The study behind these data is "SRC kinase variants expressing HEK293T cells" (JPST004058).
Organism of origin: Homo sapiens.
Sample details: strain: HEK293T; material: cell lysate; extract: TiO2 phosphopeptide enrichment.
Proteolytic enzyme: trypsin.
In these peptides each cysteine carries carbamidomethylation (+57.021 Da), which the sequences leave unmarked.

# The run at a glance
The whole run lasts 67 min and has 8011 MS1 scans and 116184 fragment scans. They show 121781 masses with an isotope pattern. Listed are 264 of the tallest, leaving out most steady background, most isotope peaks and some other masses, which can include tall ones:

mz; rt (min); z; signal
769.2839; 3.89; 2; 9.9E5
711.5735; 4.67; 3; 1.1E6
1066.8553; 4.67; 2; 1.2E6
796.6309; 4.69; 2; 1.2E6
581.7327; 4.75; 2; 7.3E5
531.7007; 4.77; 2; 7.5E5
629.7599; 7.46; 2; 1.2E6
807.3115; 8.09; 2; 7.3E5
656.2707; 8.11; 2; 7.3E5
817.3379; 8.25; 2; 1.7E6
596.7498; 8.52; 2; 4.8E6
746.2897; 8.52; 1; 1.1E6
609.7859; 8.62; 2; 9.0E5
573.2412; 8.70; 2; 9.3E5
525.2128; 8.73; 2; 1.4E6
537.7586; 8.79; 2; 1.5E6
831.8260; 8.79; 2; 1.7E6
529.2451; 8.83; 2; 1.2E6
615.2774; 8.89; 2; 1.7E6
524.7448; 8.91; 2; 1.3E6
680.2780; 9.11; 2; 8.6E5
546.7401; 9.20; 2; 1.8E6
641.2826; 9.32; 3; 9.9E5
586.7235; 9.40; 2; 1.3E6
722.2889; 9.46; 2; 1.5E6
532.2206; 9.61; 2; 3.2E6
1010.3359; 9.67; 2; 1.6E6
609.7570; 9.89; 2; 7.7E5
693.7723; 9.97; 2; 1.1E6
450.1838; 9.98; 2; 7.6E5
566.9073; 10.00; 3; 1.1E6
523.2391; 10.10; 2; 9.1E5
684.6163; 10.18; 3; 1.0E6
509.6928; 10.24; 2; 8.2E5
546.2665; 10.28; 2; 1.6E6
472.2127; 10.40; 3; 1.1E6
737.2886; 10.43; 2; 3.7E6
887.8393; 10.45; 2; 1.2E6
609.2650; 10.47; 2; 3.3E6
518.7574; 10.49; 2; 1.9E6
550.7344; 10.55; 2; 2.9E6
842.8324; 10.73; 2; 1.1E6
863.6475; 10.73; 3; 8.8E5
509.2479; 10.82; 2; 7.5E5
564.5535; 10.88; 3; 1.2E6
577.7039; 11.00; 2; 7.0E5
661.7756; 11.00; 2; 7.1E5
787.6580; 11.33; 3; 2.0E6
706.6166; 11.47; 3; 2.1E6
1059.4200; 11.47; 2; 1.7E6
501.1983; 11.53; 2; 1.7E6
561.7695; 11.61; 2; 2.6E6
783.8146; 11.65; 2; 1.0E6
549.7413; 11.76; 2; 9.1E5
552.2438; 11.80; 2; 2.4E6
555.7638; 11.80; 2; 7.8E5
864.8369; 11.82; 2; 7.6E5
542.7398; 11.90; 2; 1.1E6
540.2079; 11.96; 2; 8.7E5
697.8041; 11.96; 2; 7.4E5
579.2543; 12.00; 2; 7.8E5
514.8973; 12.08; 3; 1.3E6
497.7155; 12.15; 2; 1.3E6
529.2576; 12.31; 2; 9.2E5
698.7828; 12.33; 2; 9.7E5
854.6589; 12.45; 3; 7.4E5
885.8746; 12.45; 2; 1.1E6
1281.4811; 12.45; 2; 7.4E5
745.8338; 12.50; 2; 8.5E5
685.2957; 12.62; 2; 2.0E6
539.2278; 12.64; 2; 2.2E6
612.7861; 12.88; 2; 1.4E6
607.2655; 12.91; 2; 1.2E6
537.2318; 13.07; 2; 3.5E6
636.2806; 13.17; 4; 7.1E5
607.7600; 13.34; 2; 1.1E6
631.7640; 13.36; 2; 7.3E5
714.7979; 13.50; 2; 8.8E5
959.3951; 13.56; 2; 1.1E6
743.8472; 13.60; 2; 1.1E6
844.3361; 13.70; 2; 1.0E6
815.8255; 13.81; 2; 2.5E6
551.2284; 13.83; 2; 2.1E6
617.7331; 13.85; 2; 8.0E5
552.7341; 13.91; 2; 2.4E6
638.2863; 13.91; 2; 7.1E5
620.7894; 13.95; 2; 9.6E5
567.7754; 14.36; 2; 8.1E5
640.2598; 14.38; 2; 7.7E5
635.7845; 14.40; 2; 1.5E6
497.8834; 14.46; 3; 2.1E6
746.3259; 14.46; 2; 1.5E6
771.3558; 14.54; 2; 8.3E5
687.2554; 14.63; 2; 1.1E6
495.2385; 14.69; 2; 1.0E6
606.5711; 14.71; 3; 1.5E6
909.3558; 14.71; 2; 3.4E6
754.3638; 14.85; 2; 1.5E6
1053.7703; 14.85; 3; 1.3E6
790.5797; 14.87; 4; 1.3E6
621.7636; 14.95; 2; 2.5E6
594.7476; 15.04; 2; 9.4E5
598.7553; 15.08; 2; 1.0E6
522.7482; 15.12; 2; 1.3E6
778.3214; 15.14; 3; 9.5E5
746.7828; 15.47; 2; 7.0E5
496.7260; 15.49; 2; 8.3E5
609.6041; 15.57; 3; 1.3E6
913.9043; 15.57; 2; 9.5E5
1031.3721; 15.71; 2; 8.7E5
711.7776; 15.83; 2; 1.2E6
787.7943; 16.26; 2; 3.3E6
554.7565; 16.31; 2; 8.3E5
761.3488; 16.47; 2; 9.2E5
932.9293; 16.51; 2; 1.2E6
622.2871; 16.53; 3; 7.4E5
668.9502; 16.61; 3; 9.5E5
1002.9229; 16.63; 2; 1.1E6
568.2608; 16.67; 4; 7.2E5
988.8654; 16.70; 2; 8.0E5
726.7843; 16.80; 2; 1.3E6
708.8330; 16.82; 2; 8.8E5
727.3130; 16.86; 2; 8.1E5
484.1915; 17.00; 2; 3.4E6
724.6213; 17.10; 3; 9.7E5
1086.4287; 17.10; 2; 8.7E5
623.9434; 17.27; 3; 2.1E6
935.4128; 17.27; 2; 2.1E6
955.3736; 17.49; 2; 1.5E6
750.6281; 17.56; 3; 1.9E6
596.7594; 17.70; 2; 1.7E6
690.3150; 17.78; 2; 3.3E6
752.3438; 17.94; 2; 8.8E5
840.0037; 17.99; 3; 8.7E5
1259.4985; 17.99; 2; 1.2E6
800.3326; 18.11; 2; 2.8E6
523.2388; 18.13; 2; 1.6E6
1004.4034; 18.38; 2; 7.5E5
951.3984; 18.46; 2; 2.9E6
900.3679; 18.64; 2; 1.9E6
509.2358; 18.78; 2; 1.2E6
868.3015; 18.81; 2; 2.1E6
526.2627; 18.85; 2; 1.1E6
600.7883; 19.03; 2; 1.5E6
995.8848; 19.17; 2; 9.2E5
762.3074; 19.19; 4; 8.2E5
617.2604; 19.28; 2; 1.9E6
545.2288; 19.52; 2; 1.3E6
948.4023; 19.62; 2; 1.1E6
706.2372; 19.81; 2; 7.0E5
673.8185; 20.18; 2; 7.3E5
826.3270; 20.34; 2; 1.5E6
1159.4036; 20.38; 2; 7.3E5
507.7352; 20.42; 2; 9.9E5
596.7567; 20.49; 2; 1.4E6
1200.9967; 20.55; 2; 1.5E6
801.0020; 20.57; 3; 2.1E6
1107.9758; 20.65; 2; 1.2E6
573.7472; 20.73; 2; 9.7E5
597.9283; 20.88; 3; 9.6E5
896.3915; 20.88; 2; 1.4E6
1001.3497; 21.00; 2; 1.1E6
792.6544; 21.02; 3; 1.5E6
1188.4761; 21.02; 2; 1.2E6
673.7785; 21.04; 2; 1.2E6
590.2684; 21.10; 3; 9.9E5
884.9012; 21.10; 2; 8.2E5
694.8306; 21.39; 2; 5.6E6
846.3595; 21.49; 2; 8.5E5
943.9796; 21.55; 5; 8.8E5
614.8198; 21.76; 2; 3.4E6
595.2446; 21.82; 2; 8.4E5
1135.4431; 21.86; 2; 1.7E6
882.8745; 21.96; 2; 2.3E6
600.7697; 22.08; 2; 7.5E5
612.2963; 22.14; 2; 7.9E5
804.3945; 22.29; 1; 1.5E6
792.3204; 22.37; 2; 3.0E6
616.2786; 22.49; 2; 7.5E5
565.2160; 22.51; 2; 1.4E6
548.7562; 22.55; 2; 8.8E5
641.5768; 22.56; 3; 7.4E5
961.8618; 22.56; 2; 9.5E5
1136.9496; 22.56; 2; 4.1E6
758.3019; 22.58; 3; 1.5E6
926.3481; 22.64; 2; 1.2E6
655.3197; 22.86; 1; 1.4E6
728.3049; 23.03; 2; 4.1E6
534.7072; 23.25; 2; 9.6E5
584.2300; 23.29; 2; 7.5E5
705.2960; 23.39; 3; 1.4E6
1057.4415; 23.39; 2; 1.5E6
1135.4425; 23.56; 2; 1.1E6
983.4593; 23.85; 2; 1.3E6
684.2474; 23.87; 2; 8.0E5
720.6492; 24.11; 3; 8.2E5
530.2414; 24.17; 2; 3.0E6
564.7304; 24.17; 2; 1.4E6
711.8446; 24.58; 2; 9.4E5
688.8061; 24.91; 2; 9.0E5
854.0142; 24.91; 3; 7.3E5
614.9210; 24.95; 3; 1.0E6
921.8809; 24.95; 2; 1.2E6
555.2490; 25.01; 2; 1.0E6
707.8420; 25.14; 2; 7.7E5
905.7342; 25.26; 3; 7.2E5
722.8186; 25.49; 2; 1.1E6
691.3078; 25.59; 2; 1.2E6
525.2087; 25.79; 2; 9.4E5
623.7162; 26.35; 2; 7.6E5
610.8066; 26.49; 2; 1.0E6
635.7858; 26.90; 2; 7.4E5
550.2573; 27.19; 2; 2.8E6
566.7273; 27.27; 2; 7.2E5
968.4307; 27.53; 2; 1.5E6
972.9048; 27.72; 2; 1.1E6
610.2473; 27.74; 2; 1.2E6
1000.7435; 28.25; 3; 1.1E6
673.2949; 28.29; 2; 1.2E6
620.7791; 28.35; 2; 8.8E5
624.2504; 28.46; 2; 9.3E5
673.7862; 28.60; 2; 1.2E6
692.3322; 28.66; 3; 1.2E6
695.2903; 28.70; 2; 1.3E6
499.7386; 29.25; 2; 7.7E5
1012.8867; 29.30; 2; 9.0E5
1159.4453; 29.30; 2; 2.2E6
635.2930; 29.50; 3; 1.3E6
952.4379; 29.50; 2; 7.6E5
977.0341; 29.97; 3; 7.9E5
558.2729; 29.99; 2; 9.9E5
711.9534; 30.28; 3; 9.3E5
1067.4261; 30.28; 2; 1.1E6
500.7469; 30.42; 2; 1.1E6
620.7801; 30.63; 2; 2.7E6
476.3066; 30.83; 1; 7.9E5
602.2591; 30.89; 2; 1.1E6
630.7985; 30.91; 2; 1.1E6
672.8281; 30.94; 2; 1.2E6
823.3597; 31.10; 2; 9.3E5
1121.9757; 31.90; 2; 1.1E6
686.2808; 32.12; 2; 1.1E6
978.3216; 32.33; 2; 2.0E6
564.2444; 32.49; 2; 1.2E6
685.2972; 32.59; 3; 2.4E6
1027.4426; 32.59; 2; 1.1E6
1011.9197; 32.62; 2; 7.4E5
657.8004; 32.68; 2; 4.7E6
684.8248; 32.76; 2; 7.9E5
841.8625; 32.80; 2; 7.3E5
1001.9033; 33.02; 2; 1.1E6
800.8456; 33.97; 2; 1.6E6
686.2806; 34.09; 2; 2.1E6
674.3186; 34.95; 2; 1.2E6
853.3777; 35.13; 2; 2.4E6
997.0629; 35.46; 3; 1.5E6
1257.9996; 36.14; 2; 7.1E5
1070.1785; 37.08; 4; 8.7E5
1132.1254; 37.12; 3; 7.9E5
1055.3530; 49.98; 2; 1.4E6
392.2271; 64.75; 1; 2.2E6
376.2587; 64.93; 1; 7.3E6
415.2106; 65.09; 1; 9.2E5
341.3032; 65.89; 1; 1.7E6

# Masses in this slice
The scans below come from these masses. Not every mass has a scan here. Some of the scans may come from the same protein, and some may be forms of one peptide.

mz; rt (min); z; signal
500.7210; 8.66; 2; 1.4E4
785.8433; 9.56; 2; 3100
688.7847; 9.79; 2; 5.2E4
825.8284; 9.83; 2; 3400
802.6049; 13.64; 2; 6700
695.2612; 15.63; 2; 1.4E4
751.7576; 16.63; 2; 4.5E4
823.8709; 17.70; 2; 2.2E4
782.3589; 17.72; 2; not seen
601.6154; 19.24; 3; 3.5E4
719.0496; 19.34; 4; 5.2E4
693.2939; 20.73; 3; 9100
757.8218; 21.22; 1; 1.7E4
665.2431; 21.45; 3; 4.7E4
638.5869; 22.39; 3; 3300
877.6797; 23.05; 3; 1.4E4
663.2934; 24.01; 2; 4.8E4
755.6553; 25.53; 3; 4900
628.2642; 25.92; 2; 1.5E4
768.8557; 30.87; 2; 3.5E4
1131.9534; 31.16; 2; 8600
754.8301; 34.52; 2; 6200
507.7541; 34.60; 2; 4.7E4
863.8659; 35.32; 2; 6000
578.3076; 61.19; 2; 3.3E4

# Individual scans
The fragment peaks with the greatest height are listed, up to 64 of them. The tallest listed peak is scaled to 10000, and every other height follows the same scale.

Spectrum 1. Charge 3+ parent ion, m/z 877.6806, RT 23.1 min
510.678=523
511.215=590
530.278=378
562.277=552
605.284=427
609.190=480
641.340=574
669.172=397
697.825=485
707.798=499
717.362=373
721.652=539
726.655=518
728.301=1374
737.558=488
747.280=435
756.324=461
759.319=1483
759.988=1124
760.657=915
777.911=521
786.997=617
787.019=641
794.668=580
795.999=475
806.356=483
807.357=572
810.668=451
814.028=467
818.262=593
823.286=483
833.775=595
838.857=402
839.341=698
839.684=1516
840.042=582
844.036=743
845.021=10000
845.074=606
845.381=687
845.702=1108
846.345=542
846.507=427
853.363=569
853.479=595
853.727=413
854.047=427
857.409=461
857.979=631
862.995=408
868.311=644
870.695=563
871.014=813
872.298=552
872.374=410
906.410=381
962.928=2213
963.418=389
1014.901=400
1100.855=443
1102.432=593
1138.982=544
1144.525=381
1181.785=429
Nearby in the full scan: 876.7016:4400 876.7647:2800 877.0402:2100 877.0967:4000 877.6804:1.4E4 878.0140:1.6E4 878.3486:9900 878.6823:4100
Best candidate: S[Phospho]STPSS[Phospho]PTGTSSSDSGGHHIGWGER
Conf.: 15%
Close rivals: SST[Phospho]PSS[Phospho]PTGTSSSDSGGHHIGWGER, 10%; SS[Phospho]TPSS[Phospho]PTGTSSSDSGGHHIGWGER, 10%; S[Phospho]ST[Phospho]PSSPTGTSSSDSGGHHIGWGER, 5%
From: Phosphorylase b kinase regulatory subunit alpha, liver isoform (PHKA2, P46019), if the peptide is right
Peak annotations, assuming the first:
* 609.190 = b6-H3PO4
* 697.825 = y13^2
* 717.362 = y6
* 759.319 = y22^3
* 845.021 = prec-H3PO4^3
* 962.928 = y19^2

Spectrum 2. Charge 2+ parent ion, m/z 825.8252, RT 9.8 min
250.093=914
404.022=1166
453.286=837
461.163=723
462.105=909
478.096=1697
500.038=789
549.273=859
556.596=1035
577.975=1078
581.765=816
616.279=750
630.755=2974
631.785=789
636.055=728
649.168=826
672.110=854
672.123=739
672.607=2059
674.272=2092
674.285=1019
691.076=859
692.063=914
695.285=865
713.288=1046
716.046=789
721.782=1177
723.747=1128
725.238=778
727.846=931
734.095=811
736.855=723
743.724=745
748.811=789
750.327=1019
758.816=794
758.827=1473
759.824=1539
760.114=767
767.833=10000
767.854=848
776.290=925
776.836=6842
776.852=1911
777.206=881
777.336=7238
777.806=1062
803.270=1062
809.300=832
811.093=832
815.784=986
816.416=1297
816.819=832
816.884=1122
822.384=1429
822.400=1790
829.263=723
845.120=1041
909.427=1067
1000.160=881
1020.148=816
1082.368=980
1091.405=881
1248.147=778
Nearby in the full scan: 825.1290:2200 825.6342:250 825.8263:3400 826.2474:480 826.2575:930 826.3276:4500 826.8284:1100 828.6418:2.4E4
Best candidate: SSESPS[Phospho]SSPSS[Phospho]PARK
Conf.: 30%
Close rivals: SSESPSS[Phospho]SPSS[Phospho]PARK, 25%; SSESPSSS[Phospho]PSS[Phospho]PARK, 20%; SSESPS[Phospho]SSPS[Phospho]SPARK, 5%
From: Protein DOP1B (DOP1B, Q9Y3R5), if the peptide is right
Peak annotations, assuming the first:
* 581.765 = y11-H3PO4^2
* 630.755 = y11^2
* 674.272 = y12^2
* 776.836 = prec-H3PO4^2
* 777.336 = prec-H3PO4^2 M+1
* 816.819 = prec-H2O^2
* 822.384 = y7
* 829.263 = b8
* 909.427 = y8
* 1082.368 = b11-H3PO4

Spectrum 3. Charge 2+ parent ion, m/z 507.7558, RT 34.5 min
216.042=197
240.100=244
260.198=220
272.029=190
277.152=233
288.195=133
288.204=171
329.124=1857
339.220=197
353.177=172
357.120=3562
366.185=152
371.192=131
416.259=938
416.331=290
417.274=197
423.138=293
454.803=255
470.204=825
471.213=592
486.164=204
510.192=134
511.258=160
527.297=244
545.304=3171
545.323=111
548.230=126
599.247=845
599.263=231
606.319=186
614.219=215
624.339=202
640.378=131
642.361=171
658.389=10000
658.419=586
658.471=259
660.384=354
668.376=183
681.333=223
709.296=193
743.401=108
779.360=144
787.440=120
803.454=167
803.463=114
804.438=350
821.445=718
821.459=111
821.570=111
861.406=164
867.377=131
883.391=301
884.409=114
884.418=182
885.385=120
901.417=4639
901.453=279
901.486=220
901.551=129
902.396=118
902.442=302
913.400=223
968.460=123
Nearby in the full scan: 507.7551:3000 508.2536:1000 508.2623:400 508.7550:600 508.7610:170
Best candidate: LY[Phospho]LEQLR
Conf.: 99%
From: U3 small nucleolar RNA-interacting protein 2 (RRP9, O43818)
Peak annotations:
* 216.042 = imm(Y(ph))
* 288.204 = y2
* 329.124 = a2
* 357.120 = b2
* 371.192 = internal LEQ
* 416.259 = y3
* 470.204 = b3
* 486.164 = internal Y[Phospho]LE
* 527.297 = y4-H2O
* 545.304 = y4
* 599.247 = b4
* 614.219 = internal Y[Phospho]LEQ
* 640.378 = y5-H2O
* 658.389 = y5
* 709.296 = b5-H2O
* 901.417 = y6

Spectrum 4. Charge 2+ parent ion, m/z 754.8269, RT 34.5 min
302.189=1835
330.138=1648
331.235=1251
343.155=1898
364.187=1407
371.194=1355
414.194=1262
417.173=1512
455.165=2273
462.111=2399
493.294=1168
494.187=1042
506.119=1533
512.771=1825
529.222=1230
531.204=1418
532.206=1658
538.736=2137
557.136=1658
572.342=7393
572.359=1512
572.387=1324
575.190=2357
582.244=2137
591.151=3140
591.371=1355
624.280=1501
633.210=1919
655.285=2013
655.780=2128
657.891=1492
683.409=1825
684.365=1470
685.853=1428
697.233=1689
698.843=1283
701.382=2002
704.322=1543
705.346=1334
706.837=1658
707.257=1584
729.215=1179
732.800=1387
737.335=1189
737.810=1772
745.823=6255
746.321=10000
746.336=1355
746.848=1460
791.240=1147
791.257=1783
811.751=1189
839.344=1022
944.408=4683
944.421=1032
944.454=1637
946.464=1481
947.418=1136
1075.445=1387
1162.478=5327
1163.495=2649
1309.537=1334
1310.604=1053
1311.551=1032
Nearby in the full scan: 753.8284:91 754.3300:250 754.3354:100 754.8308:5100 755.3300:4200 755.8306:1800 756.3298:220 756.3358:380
Best candidate: QAFSMY[Phospho]EPGSALK
Conf.: 99%
From: ARF GTPase-activating protein GIT1 (GIT1, Q9Y2X7)
Peak annotations:
* 330.138 = b3-NH3
* 331.235 = y3
* 417.173 = b4-NH3
* 462.111 = internal SMY[Phospho]
* 529.222 = y9-H2O^2
* 572.342 = y6
* 591.151 = internal SMY[Phospho]E
* 655.285 = y11^2
* 684.365 = y7-NH3
* 701.382 = y7
* 745.823 = prec-H2O^2
* 746.321 = prec-NH3^2
* 791.240 = b6-NH3
* 944.408 = y8
* 1075.445 = y9
* 1162.478 = y10
* 1309.537 = y11

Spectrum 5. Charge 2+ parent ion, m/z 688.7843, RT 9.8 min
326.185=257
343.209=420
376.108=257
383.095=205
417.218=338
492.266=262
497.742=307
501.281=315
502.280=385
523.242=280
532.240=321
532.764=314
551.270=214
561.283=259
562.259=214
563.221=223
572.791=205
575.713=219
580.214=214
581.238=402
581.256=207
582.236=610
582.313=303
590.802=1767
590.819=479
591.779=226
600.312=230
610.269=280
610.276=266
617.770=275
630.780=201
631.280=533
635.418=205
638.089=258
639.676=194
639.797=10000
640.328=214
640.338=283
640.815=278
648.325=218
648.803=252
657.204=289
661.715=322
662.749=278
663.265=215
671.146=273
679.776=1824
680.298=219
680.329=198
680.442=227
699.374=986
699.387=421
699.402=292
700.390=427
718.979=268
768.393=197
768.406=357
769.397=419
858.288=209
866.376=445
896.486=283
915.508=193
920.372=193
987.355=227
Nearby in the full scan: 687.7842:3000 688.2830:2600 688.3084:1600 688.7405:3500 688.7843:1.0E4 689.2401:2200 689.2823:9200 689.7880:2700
Best candidate: S[Phospho]QSKS[Phospho]PTGTPAR
Conf.: 50%
Close rivals: SQS[Phospho]KS[Phospho]PTGTPAR, 45%
From: Transformer-2 protein homolog alpha (TRA2A, Q13595)
Peak annotations, assuming the first:
* 326.185 = y3-NH3
* 343.209 = y3
* 383.095 = b3
* 492.266 = y10-H3PO4^2
* 497.742 = y9^2
* 501.281 = y5
* 532.240 = y10-H2O^2
* 580.214 = b5-H3PO4
* 639.797 = prec-H3PO4^2
* 679.776 = prec-H2O^2
* 699.374 = y7
* 768.406 = y8-H3PO4
* 858.288 = b7-H2O
* 866.376 = y8
* 896.486 = y9-H3PO4

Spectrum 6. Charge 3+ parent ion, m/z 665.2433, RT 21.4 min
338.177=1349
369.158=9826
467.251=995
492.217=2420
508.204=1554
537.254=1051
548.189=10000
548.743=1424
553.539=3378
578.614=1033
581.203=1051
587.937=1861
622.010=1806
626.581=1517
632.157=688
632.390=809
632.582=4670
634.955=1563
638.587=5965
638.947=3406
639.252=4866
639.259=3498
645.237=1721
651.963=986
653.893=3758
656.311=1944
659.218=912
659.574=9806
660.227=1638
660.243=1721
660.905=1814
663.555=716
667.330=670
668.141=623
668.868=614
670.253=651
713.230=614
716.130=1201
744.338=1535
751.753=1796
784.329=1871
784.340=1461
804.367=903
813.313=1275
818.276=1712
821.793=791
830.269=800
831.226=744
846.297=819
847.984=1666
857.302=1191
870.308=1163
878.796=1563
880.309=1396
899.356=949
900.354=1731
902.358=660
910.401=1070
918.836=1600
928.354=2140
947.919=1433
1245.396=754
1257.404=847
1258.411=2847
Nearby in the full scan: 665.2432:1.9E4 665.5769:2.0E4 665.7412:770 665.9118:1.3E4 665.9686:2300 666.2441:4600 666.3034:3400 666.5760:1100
Best candidate: GYDRYEDY[Phospho]DY[Phospho]RYR
Conf.: 65%
Close rivals: GYDRYEDY[Phospho]DYRY[Phospho]R, 20%
From: Transformer-2 protein homolog alpha (TRA2A, Q13595)
Peak annotations, assuming the first:
* 338.177 = y2
* 369.158 = y4^2
* 492.217 = b4
* 548.189 = y6^2
* 553.539 = y10^3
* 632.582 = prec-H3PO4^3
* 659.574 = prec-NH3^3
* 751.753 = y9^2
* 784.329 = b6
* 878.796 = y11-NH3^2
* 899.356 = b7
* 1257.404 = b9

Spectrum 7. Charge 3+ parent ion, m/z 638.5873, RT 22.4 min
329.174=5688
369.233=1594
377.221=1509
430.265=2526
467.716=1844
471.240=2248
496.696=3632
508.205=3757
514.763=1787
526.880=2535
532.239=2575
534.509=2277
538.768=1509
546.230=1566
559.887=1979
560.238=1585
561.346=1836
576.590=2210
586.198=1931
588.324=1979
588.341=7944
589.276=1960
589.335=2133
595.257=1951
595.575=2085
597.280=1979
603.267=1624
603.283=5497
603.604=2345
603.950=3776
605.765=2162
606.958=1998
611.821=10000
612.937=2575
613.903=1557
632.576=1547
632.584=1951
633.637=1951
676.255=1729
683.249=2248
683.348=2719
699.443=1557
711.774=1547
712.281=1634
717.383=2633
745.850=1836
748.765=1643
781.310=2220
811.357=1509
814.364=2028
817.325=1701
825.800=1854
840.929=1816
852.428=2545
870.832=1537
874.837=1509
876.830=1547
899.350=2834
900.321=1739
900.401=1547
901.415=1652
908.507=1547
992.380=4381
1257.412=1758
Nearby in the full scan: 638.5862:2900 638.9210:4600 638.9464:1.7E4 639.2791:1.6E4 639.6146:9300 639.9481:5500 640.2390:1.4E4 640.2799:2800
Best candidate: GYDRYEDY[Phospho]DYRYR
Conf.: 90%
From: Transformer-2 protein homolog alpha (TRA2A, Q13595)
Peak annotations:
* 329.174 = y4^2
* 508.205 = y6^2
* 526.880 = y10^3
* 632.584 = prec-H2O^3
* 711.774 = y9^2
* 712.281 = y9^2 M+1
* 781.310 = y10-NH3^2
* 899.350 = b7
* 1257.412 = b9

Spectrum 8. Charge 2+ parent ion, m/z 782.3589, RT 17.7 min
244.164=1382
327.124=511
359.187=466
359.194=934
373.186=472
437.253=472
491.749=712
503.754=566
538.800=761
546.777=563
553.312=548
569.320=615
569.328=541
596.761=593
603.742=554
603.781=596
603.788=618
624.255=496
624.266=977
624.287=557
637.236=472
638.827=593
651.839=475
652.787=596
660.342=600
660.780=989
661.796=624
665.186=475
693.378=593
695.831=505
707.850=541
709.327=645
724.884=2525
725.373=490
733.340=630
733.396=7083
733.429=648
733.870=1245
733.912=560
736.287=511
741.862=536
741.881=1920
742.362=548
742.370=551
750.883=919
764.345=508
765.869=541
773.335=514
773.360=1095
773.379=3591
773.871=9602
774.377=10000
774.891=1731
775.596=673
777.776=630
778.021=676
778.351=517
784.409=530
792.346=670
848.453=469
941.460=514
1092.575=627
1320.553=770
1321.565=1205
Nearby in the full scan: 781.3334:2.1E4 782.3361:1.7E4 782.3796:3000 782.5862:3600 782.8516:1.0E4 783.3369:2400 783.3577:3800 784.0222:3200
Best candidate: LEDHEY[Phospho]KPLDPK
Conf.: 90%
From: Calcium homeostasis endoplasmic reticulum protein (CHERP, Q8IWX8)
Peak annotations:
* 244.164 = y2
* 359.194 = y3
* 569.328 = y5
* 603.781 = y9^2
* 624.266 = b5
* 652.787 = y10-NH3^2
* 660.780 = b10^2
* 773.360 = prec-H2O^2
* 1320.553 = b10
* 1321.565 = y10

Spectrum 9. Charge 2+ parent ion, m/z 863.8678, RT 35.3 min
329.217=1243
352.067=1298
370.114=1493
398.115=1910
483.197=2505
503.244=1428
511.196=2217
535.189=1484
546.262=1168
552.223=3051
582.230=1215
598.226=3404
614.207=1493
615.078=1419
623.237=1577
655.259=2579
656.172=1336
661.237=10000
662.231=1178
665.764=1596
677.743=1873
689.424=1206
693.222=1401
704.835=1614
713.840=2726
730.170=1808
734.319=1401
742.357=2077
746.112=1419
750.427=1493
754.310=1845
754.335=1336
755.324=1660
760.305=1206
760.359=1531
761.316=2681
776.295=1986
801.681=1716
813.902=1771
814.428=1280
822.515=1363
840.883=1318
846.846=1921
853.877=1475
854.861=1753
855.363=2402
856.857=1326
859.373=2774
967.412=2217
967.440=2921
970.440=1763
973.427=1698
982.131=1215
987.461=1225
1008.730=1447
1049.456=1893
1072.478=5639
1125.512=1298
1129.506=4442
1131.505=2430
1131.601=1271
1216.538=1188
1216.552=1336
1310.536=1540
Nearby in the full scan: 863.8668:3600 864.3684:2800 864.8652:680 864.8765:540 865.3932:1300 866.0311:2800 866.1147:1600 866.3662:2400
Best candidate: Y[Phospho]GPLSGVNVVY[Phospho]DQR
Conf.: 99%
From: Transformer-2 protein homolog alpha (TRA2A, Q13595)
Peak annotations:
* 370.114 = a3
* 398.115 = b3
* 511.196 = b4
* 598.226 = b5
* 655.259 = b6
* 661.237 = y4
* 704.835 = y12-H2O^2
* 713.840 = y12^2
* 742.357 = y13^2
* 754.310 = b7
* 760.305 = y5
* 854.861 = prec-H2O^2
* 855.363 = prec-NH3^2
* 859.373 = y6
* 967.440 = b9
* 973.427 = y7
* 1049.456 = b10-NH3
* 1072.478 = y8
* 1129.506 = y9
* 1216.538 = y10

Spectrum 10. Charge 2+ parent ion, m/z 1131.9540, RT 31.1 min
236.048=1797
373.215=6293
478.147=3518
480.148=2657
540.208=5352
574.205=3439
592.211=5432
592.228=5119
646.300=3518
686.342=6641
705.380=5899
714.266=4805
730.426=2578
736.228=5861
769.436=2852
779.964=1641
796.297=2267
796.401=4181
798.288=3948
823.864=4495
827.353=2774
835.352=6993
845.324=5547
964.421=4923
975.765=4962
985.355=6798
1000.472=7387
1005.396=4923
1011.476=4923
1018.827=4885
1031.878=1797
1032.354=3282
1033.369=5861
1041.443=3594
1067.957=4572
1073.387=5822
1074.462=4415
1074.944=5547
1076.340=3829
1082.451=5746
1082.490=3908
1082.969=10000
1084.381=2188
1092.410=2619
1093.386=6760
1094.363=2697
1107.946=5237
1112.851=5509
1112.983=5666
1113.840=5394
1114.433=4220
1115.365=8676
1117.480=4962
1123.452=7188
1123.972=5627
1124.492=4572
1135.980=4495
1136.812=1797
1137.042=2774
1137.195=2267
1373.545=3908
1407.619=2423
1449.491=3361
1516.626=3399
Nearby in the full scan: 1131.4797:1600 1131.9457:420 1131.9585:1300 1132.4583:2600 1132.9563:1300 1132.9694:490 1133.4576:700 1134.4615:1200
Best candidate: LSEAVWQPEEHY[Phospho]SSS[Phospho]PEK
Conf.: 65%
Close rivals: LSEAVWQPEEHYS[Phospho]SS[Phospho]PEK, 5%; LSEAVWQPEEHY[Phospho]S[Phospho]SSPEK, 5%
From: DmX-like protein 1 (DMXL1, Q9Y485), if the peptide is right
Peak annotations, assuming the first:
* 373.215 = y3
* 540.208 = y4
* 686.342 = b6
* 714.266 = y6
* 736.228 = internal PEEHY[Phospho]
* 796.401 = b7-H2O
* 985.355 = b16-H2O^2
* 1031.878 = y16^2
* 1076.340 = y8-H2O
* 1082.969 = prec-H3PO4^2
* 1094.363 = y8
* 1123.452 = prec-NH3^2
* 1449.491 = y11

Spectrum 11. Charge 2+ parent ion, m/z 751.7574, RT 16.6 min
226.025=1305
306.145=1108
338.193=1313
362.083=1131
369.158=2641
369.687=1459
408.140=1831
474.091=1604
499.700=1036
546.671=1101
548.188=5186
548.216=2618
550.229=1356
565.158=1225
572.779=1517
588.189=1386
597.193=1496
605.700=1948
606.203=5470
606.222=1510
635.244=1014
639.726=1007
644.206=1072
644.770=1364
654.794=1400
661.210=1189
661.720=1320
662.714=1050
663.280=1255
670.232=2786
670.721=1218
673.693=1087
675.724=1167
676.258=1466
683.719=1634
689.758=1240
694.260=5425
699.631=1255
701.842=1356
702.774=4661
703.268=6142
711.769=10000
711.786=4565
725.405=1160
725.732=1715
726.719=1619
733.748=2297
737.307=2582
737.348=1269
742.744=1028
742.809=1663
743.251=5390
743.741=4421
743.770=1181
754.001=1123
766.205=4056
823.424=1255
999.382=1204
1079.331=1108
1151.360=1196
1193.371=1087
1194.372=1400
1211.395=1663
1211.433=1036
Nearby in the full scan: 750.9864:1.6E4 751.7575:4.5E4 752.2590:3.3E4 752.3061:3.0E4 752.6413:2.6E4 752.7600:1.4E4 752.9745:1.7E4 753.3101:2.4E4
Best candidate: YEDY[Phospho]DY[Phospho]RYR
Conf.: 70%
Close rivals: YEDY[Phospho]DYRY[Phospho]R, 25%
From: Transformer-2 protein homolog alpha (TRA2A, Q13595)
Peak annotations, assuming the first:
* 369.158 = y4^2
* 408.140 = b3
* 474.091 = internal DY[Phospho]D
* 548.188 = y6^2
* 597.193 = y7-NH3^2
* 605.700 = y7^2
* 661.210 = y8-H2O^2
* 661.720 = y8-NH3^2
* 670.232 = y8^2
* 702.774 = prec-H3PO4^2
* 737.307 = y4
* 742.744 = prec-H2O^2
* 743.251 = prec-NH3^2
* 766.205 = b5
* 1193.371 = y7-NH3
* 1194.372 = y7-NH3 M+1

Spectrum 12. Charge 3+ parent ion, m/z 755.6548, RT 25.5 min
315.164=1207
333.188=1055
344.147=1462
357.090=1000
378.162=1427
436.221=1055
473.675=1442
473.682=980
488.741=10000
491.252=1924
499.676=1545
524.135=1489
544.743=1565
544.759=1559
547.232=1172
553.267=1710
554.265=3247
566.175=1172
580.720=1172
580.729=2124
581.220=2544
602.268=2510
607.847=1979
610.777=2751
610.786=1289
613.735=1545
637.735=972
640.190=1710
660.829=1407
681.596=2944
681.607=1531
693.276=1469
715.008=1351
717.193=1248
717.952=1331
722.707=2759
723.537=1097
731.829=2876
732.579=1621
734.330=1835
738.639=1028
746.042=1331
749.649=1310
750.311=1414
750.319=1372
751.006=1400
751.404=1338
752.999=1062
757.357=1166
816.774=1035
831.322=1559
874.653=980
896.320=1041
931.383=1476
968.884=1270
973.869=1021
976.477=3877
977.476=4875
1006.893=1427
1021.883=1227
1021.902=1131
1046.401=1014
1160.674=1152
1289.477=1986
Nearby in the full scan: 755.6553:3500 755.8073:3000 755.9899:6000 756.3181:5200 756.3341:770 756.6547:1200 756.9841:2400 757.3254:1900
Best candidate: Y[Phospho]GQHPPDAVDEPQM[Oxidation]LTNEK
Conf.: 90%
From: DNA (cytosine-5)-methyltransferase 1 (DNMT1, P26358)
Peak annotations:
* 344.147 = internal VDE
* 473.675 = b8^2
* 488.741 = y8^2
* 491.252 = y4
* 544.743 = y9-NH3^2
* 553.267 = y9^2
* 566.175 = b4
* 580.720 = b10^2
* 602.268 = y10-NH3^2
* 610.777 = y10^2
* 734.330 = y6-NH3
* 749.649 = prec-H2O^3
* 831.322 = b14^2
* 976.477 = y8
* 1289.477 = b11

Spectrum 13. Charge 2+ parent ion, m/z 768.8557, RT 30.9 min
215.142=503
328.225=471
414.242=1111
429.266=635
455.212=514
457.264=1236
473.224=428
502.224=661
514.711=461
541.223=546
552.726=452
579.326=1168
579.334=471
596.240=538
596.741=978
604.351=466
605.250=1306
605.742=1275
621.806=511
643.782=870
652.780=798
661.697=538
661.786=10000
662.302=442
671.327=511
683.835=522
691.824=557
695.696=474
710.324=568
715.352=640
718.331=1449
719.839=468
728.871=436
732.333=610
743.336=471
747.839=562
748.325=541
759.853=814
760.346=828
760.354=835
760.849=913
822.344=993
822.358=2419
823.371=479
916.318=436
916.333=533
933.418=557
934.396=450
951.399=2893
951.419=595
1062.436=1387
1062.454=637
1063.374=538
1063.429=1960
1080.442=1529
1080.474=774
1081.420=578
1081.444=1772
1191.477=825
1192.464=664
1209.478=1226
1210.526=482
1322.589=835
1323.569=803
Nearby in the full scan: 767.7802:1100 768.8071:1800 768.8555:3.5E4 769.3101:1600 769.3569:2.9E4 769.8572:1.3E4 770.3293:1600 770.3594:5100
Best candidate: TLLEEEY[Phospho]FREK
Conf.: 99%
From: DNA mismatch repair protein Msh6 (MSH6, P52701)
Peak annotations:
* 215.142 = b2
* 328.225 = b3
* 414.242 = y3-H2O
* 457.264 = b4
* 579.326 = y4
* 596.240 = y8-H2O^2
* 596.741 = y8-NH3^2
* 605.250 = y8^2
* 652.780 = y9-H2O^2
* 661.786 = y9^2
* 715.352 = b6
* 718.331 = y10^2
* 759.853 = prec-H2O^2
* 760.346 = prec-NH3^2
* 760.354 = prec-H2O^2 M+1
* 760.849 = prec-H2O^2 M+2
* 822.358 = y5
* 951.399 = y6
* 1062.436 = y7-H2O
* 1063.429 = y7-NH3
* 1080.442 = y7
* 1081.444 = y7 M+1
* 1191.477 = y8-H2O
* 1192.464 = y8-NH3
* 1209.478 = y8
* 1322.589 = y9

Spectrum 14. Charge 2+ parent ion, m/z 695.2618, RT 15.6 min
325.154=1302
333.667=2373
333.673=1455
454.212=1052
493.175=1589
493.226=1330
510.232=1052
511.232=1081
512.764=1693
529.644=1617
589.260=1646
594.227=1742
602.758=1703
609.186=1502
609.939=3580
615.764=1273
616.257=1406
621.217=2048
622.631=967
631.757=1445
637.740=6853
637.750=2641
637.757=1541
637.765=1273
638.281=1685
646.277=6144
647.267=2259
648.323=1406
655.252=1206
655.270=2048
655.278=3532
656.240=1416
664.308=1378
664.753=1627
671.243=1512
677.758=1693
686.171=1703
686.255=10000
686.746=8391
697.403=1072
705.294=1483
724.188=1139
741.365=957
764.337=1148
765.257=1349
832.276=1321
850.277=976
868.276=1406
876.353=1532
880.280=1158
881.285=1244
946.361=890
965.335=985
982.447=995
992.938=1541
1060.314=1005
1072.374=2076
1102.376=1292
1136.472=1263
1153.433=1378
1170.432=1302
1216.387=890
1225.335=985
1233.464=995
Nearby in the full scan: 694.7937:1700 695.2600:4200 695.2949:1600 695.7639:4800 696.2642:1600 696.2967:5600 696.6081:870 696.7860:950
Best candidate: DSYY[Phospho]DRGYDR
Conf.: 70%
Close rivals: DSY[Phospho]YDRGYDR, 20%
From: Transformer-2 protein homolog alpha (TRA2A, Q13595)
Peak annotations, assuming the first:
* 325.154 = y5-NH3^2
* 333.667 = y5^2
* 510.232 = y4
* 594.227 = y8^2
* 637.750 = y9^2
* 646.277 = prec-H3PO4^2
* 648.323 = y5-H2O
* 686.255 = prec-H2O^2
* 686.746 = prec-NH3^2
* 724.188 = b5
* 764.337 = y6-NH3
* 880.280 = b6
* 881.285 = b6 M+1
* 1170.432 = y8-NH3

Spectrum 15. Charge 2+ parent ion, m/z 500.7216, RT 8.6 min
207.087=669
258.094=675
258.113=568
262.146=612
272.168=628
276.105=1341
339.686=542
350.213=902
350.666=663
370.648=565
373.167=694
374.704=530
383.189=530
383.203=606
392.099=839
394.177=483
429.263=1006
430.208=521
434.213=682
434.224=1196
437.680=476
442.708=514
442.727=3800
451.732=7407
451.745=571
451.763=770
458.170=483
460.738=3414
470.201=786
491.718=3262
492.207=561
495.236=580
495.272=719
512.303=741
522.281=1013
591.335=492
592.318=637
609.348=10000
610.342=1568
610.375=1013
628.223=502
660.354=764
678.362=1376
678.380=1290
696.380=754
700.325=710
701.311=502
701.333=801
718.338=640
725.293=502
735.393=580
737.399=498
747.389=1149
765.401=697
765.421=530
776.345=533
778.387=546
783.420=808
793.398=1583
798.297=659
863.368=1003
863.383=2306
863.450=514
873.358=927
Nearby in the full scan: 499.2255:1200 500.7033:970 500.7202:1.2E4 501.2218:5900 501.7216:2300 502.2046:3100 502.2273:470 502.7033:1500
Best candidate: HSS[Phospho]PHISR
Conf.: 70%
Close rivals: HS[Phospho]SPHISR, 25%
From: Cyclin-T2 (CCNT2, O60583)
Peak annotations, assuming the first:
* 207.087 = b2-H2O
* 262.146 = y2
* 339.686 = y6-H3PO4^2
* 383.203 = y7-H3PO4^2
* 392.099 = b3
* 451.732 = prec-H3PO4^2
* 491.718 = prec-H2O^2
* 492.207 = prec-NH3^2
* 495.272 = y4-NH3
* 512.303 = y4
* 591.335 = y5-H2O
* 592.318 = y5-NH3
* 609.348 = y5
* 678.362 = y6-H3PO4
* 765.401 = y7-H3PO4
* 776.345 = y6
* 863.383 = y7

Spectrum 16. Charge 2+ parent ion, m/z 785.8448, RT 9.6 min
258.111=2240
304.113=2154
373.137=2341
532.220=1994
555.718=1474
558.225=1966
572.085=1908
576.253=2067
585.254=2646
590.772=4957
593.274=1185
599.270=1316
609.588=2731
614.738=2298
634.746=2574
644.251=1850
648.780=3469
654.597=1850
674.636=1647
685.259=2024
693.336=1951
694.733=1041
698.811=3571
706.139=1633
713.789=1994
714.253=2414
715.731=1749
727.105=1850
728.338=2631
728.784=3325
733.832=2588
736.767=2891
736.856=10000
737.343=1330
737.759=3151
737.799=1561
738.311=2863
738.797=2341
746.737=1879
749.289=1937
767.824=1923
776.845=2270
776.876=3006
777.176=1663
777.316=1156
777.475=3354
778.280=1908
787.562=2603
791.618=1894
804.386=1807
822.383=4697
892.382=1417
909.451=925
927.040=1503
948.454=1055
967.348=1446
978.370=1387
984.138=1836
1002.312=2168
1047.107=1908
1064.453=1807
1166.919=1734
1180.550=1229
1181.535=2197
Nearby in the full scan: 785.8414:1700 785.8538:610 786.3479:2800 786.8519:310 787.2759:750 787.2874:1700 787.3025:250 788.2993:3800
Best candidate: SSESPSSSPSS[Phospho]PARK
Conf.: 70%
Close rivals: SSESPSSSPS[Phospho]SPARK, 15%
From: Protein DOP1B (DOP1B, Q9Y3R5)
Peak annotations, assuming the first:
* 304.113 = b3
* 373.137 = b4-H2O
* 590.772 = y11^2
* 644.251 = b7-H2O
* 693.336 = y14-H3PO4^2
* 698.811 = y13^2
* 736.856 = prec-H3PO4^2
* 749.289 = b8
* 776.845 = prec-H2O^2
* 777.316 = prec-NH3^2
* 804.386 = y7-H2O
* 822.383 = y7
* 892.382 = y8-NH3
* 1180.550 = y11

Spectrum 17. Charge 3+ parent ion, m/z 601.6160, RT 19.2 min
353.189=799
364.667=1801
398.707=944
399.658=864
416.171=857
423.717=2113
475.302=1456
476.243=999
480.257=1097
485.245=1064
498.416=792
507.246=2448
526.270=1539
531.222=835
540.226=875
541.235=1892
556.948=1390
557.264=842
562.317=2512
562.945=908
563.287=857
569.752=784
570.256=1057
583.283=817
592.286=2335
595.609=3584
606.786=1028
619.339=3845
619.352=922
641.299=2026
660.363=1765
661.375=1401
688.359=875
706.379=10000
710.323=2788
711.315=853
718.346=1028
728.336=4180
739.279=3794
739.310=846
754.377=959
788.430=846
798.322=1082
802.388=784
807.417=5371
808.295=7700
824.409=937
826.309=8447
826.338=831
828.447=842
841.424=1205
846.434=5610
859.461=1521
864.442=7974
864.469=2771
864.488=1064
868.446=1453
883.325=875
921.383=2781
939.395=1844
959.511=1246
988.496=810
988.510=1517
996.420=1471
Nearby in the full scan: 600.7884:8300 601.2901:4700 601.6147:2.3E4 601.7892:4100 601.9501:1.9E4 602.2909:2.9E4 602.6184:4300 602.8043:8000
Best candidate: RAQS[Phospho]TDSLGTSGSLQSK
Conf.: 80%
Close rivals: RAQST[Phospho]DSLGTSGSLQSK, 20%
From: Rab GTPase-binding effector protein 1 (RABEP1, Q15276)
Peak annotations, assuming the first:
* 364.667 = b7-H3PO4^2
* 423.717 = y9-H2O^2
* 480.257 = y10-H2O^2
* 526.270 = b5-H3PO4
* 540.226 = b10-H2O^2
* 562.317 = y5
* 595.609 = prec-H2O^3
* 619.339 = y6
* 641.299 = b6-H3PO4
* 688.359 = y7-H2O
* 706.379 = y7
* 728.336 = b7-H3PO4
* 739.279 = b6
* 807.417 = y8
* 808.295 = b7-H2O
* 826.309 = b7
* 841.424 = b8-H3PO4
* 846.434 = y9-H2O
* 864.442 = y9
* 921.383 = b8-H2O
* 939.395 = b8
* 959.511 = y10-H2O
* 996.420 = b9
Likely co-fragmented peptide: TNEAQAIETAR, charge 2, m/z 602.31; its peaks: y6 660.363, y7 788.430, y8 859.461, y9 988.510

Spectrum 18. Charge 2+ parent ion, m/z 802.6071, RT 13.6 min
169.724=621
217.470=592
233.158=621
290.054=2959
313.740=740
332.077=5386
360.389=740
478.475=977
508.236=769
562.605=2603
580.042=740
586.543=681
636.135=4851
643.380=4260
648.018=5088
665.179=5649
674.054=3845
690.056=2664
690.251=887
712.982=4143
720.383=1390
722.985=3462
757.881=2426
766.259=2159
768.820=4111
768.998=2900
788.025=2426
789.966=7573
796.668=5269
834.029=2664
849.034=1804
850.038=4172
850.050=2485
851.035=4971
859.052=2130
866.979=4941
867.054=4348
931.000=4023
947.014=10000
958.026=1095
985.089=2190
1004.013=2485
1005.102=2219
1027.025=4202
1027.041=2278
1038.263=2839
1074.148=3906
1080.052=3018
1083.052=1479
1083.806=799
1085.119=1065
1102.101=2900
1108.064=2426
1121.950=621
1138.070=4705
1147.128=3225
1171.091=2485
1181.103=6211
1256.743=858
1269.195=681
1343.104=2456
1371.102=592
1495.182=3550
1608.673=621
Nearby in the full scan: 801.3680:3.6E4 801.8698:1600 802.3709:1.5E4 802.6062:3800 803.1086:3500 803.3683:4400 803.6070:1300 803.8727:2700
Best candidate: none found

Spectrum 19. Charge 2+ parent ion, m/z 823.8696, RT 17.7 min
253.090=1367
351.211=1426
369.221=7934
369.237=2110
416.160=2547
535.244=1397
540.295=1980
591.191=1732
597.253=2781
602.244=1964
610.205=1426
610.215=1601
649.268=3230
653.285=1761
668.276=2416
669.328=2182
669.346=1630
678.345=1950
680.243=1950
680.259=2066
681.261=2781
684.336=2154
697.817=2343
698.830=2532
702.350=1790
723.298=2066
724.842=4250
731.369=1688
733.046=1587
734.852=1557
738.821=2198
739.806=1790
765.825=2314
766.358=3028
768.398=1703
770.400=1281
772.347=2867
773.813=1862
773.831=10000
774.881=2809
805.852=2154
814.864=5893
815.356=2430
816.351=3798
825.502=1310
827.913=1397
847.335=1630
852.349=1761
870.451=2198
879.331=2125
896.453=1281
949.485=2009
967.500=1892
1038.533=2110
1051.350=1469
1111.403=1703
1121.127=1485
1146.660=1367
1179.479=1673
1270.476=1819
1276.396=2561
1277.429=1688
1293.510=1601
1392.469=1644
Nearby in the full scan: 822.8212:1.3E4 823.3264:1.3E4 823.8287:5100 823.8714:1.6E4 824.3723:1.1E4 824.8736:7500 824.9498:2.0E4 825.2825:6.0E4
Best candidate: DHY[Phospho]IAAQVEQQHK
Conf.: 99%
From: Cyclin-T2 (CCNT2, O60583)
Peak annotations:
* 253.090 = b2
* 540.295 = y4
* 591.191 = b4-H2O
* 669.328 = y5
* 680.243 = b5
* 697.817 = y11^2
* 766.358 = y12^2
* 768.398 = y6
* 774.881 = prec-H3PO4^2
* 814.864 = prec-H2O^2
* 815.356 = prec-NH3^2
* 879.331 = b7
* 896.453 = y7
* 949.485 = y8-H2O
* 967.500 = y8
* 1038.533 = y9

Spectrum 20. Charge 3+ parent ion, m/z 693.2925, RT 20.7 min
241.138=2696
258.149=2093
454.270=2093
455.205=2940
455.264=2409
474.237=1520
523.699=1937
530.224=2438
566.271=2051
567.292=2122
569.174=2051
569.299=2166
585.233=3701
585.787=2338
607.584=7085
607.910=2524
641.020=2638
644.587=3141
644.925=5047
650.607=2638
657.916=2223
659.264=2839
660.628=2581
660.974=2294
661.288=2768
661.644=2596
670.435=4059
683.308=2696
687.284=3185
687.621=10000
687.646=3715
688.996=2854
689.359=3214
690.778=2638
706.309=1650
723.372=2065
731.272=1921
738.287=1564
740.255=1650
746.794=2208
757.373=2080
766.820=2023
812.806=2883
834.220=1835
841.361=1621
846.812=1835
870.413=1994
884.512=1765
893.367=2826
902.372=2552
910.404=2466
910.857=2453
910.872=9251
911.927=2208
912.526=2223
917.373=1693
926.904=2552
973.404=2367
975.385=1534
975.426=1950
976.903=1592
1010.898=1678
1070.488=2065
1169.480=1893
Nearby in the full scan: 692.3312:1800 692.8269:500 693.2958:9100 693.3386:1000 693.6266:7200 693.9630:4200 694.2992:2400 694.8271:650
Best candidate: KEPVDEDLY[Phospho]PEHY[Phospho]RK
Conf.: 99%
From: DNA (cytosine-5)-methyltransferase 1 (DNMT1, P26358)
Peak annotations:
* 258.149 = b2
* 454.270 = b4
* 455.205 = y6^2
* 569.299 = b5
* 585.233 = b9^2
* 607.584 = y13^3
* 660.628 = prec-H3PO4^3
* 683.308 = y4
* 687.284 = prec-H2O^3
* 687.621 = prec-NH3^3
* 690.778 = y9^2
* 746.794 = y10-NH3^2
* 766.820 = b12^2
* 812.806 = y11^2
* 902.372 = y13-NH3^2
* 910.872 = y13^2
* 975.385 = y14^2
* 1169.480 = b9

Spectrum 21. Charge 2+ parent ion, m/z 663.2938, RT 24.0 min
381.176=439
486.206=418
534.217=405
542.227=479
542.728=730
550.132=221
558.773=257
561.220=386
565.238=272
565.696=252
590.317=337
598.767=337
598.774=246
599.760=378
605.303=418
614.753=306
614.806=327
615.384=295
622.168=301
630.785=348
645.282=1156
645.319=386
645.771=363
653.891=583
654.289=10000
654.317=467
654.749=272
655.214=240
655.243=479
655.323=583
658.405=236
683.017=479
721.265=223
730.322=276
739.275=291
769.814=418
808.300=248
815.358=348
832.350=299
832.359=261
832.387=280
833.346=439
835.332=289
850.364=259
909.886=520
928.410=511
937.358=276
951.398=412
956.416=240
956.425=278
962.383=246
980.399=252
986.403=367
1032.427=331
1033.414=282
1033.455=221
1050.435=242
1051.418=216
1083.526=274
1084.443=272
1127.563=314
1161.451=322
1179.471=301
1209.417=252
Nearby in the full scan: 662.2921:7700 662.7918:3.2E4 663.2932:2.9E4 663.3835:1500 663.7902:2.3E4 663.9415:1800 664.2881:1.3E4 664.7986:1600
Best candidate: ELNHY[Phospho]LEAEK
Conf.: 99%
From: Rab GTPase-binding effector protein 1 (RABEP1, Q15276)
Peak annotations:
* 542.227 = y8^2
* 598.774 = y9^2
* 654.289 = prec-H2O^2
* 832.350 = y6
* 850.364 = b6
* 951.398 = y7-H2O
* 962.383 = b7-NH3
* 1032.427 = b8-H2O
* 1033.414 = b8-NH3
* 1050.435 = b8
* 1161.451 = b9-H2O
* 1179.471 = b9

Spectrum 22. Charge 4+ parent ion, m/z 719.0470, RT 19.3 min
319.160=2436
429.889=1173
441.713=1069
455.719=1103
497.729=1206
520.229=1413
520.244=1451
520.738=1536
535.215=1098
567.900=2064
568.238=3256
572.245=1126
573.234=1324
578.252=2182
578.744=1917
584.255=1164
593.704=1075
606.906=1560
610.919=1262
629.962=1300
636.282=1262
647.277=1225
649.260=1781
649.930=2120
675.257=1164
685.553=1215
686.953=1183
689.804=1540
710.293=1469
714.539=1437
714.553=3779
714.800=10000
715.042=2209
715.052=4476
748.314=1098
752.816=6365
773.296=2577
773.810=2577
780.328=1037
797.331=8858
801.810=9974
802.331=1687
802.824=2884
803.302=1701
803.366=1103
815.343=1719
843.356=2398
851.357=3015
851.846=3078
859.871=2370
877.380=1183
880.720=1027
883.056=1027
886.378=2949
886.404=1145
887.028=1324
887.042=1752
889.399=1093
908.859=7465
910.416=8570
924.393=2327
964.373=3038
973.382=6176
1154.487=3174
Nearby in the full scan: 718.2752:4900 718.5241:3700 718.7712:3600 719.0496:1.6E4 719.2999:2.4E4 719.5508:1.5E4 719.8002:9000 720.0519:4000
Best candidate: no confident match

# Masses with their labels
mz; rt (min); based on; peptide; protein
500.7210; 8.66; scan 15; HSS[Phospho]PHISR (site uncertain); CCNT2
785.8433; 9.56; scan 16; SSESPSSSPSS[Phospho]PARK (site uncertain); DOP1B
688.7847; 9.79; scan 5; S[Phospho]QSKS[Phospho]PTGTPAR (site uncertain); TRA2A
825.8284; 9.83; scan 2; SSESPS[Phospho]SSPSS[Phospho]PARK (only a guess); DOP1B, if the peptide is right
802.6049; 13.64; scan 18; no label; -
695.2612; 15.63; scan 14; DSYY[Phospho]DRGYDR (site uncertain); TRA2A
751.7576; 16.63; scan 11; YEDY[Phospho]DY[Phospho]RYR (site uncertain); TRA2A
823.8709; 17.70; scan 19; DHY[Phospho]IAAQVEQQHK; CCNT2
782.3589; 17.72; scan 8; LEDHEY[Phospho]KPLDPK; CHERP
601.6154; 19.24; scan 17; RAQS[Phospho]TDSLGTSGSLQSK (site uncertain); RABEP1
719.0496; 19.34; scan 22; no label; -
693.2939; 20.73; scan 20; KEPVDEDLY[Phospho]PEHY[Phospho]RK; DNMT1
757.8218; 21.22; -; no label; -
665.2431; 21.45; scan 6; GYDRYEDY[Phospho]DY[Phospho]RYR (site uncertain); TRA2A
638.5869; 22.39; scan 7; GYDRYEDY[Phospho]DYRYR; TRA2A
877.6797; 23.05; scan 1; S[Phospho]STPSS[Phospho]PTGTSSSDSGGHHIGWGER (only a guess); PHKA2, if the peptide is right
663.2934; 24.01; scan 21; ELNHY[Phospho]LEAEK; RABEP1
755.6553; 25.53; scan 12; Y[Phospho]GQHPPDAVDEPQM[Oxidation]LTNEK; DNMT1
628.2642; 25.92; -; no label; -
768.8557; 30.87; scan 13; TLLEEEY[Phospho]FREK; MSH6
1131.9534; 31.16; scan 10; LSEAVWQPEEHY[Phospho]SSS[Phospho]PEK (uncertain); DMXL1, if the peptide is right
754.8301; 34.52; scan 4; QAFSMY[Phospho]EPGSALK; GIT1
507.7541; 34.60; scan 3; LY[Phospho]LEQLR; RRP9
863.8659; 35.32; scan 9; Y[Phospho]GPLSGVNVVY[Phospho]DQR; TRA2A
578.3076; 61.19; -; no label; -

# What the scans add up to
- Scans 5, 6, 7, 9, 11 and 14: 5 peptides of Transformer-2 protein homolog alpha (TRA2A, Q13595). These scans cover residues 16-27, 142-155 and 235-257 of its 282 residues.
- Scans 12 and 20: 2 peptides of DNA (cytosine-5)-methyltransferase 1 (DNMT1, P26358). These scans cover residues 367-385 and 961-975 of its 1616 residues.
- Scans 15 and 19: 2 peptides of Cyclin-T2 (CCNT2, O60583). These scans cover residues 454-466 and 547-554 of its 730 residues.
- Scans 17 and 21: 2 peptides of Rab GTPase-binding effector protein 1 (RABEP1, Q15276). These scans cover residues 219-228 and 404-420 of its 862 residues.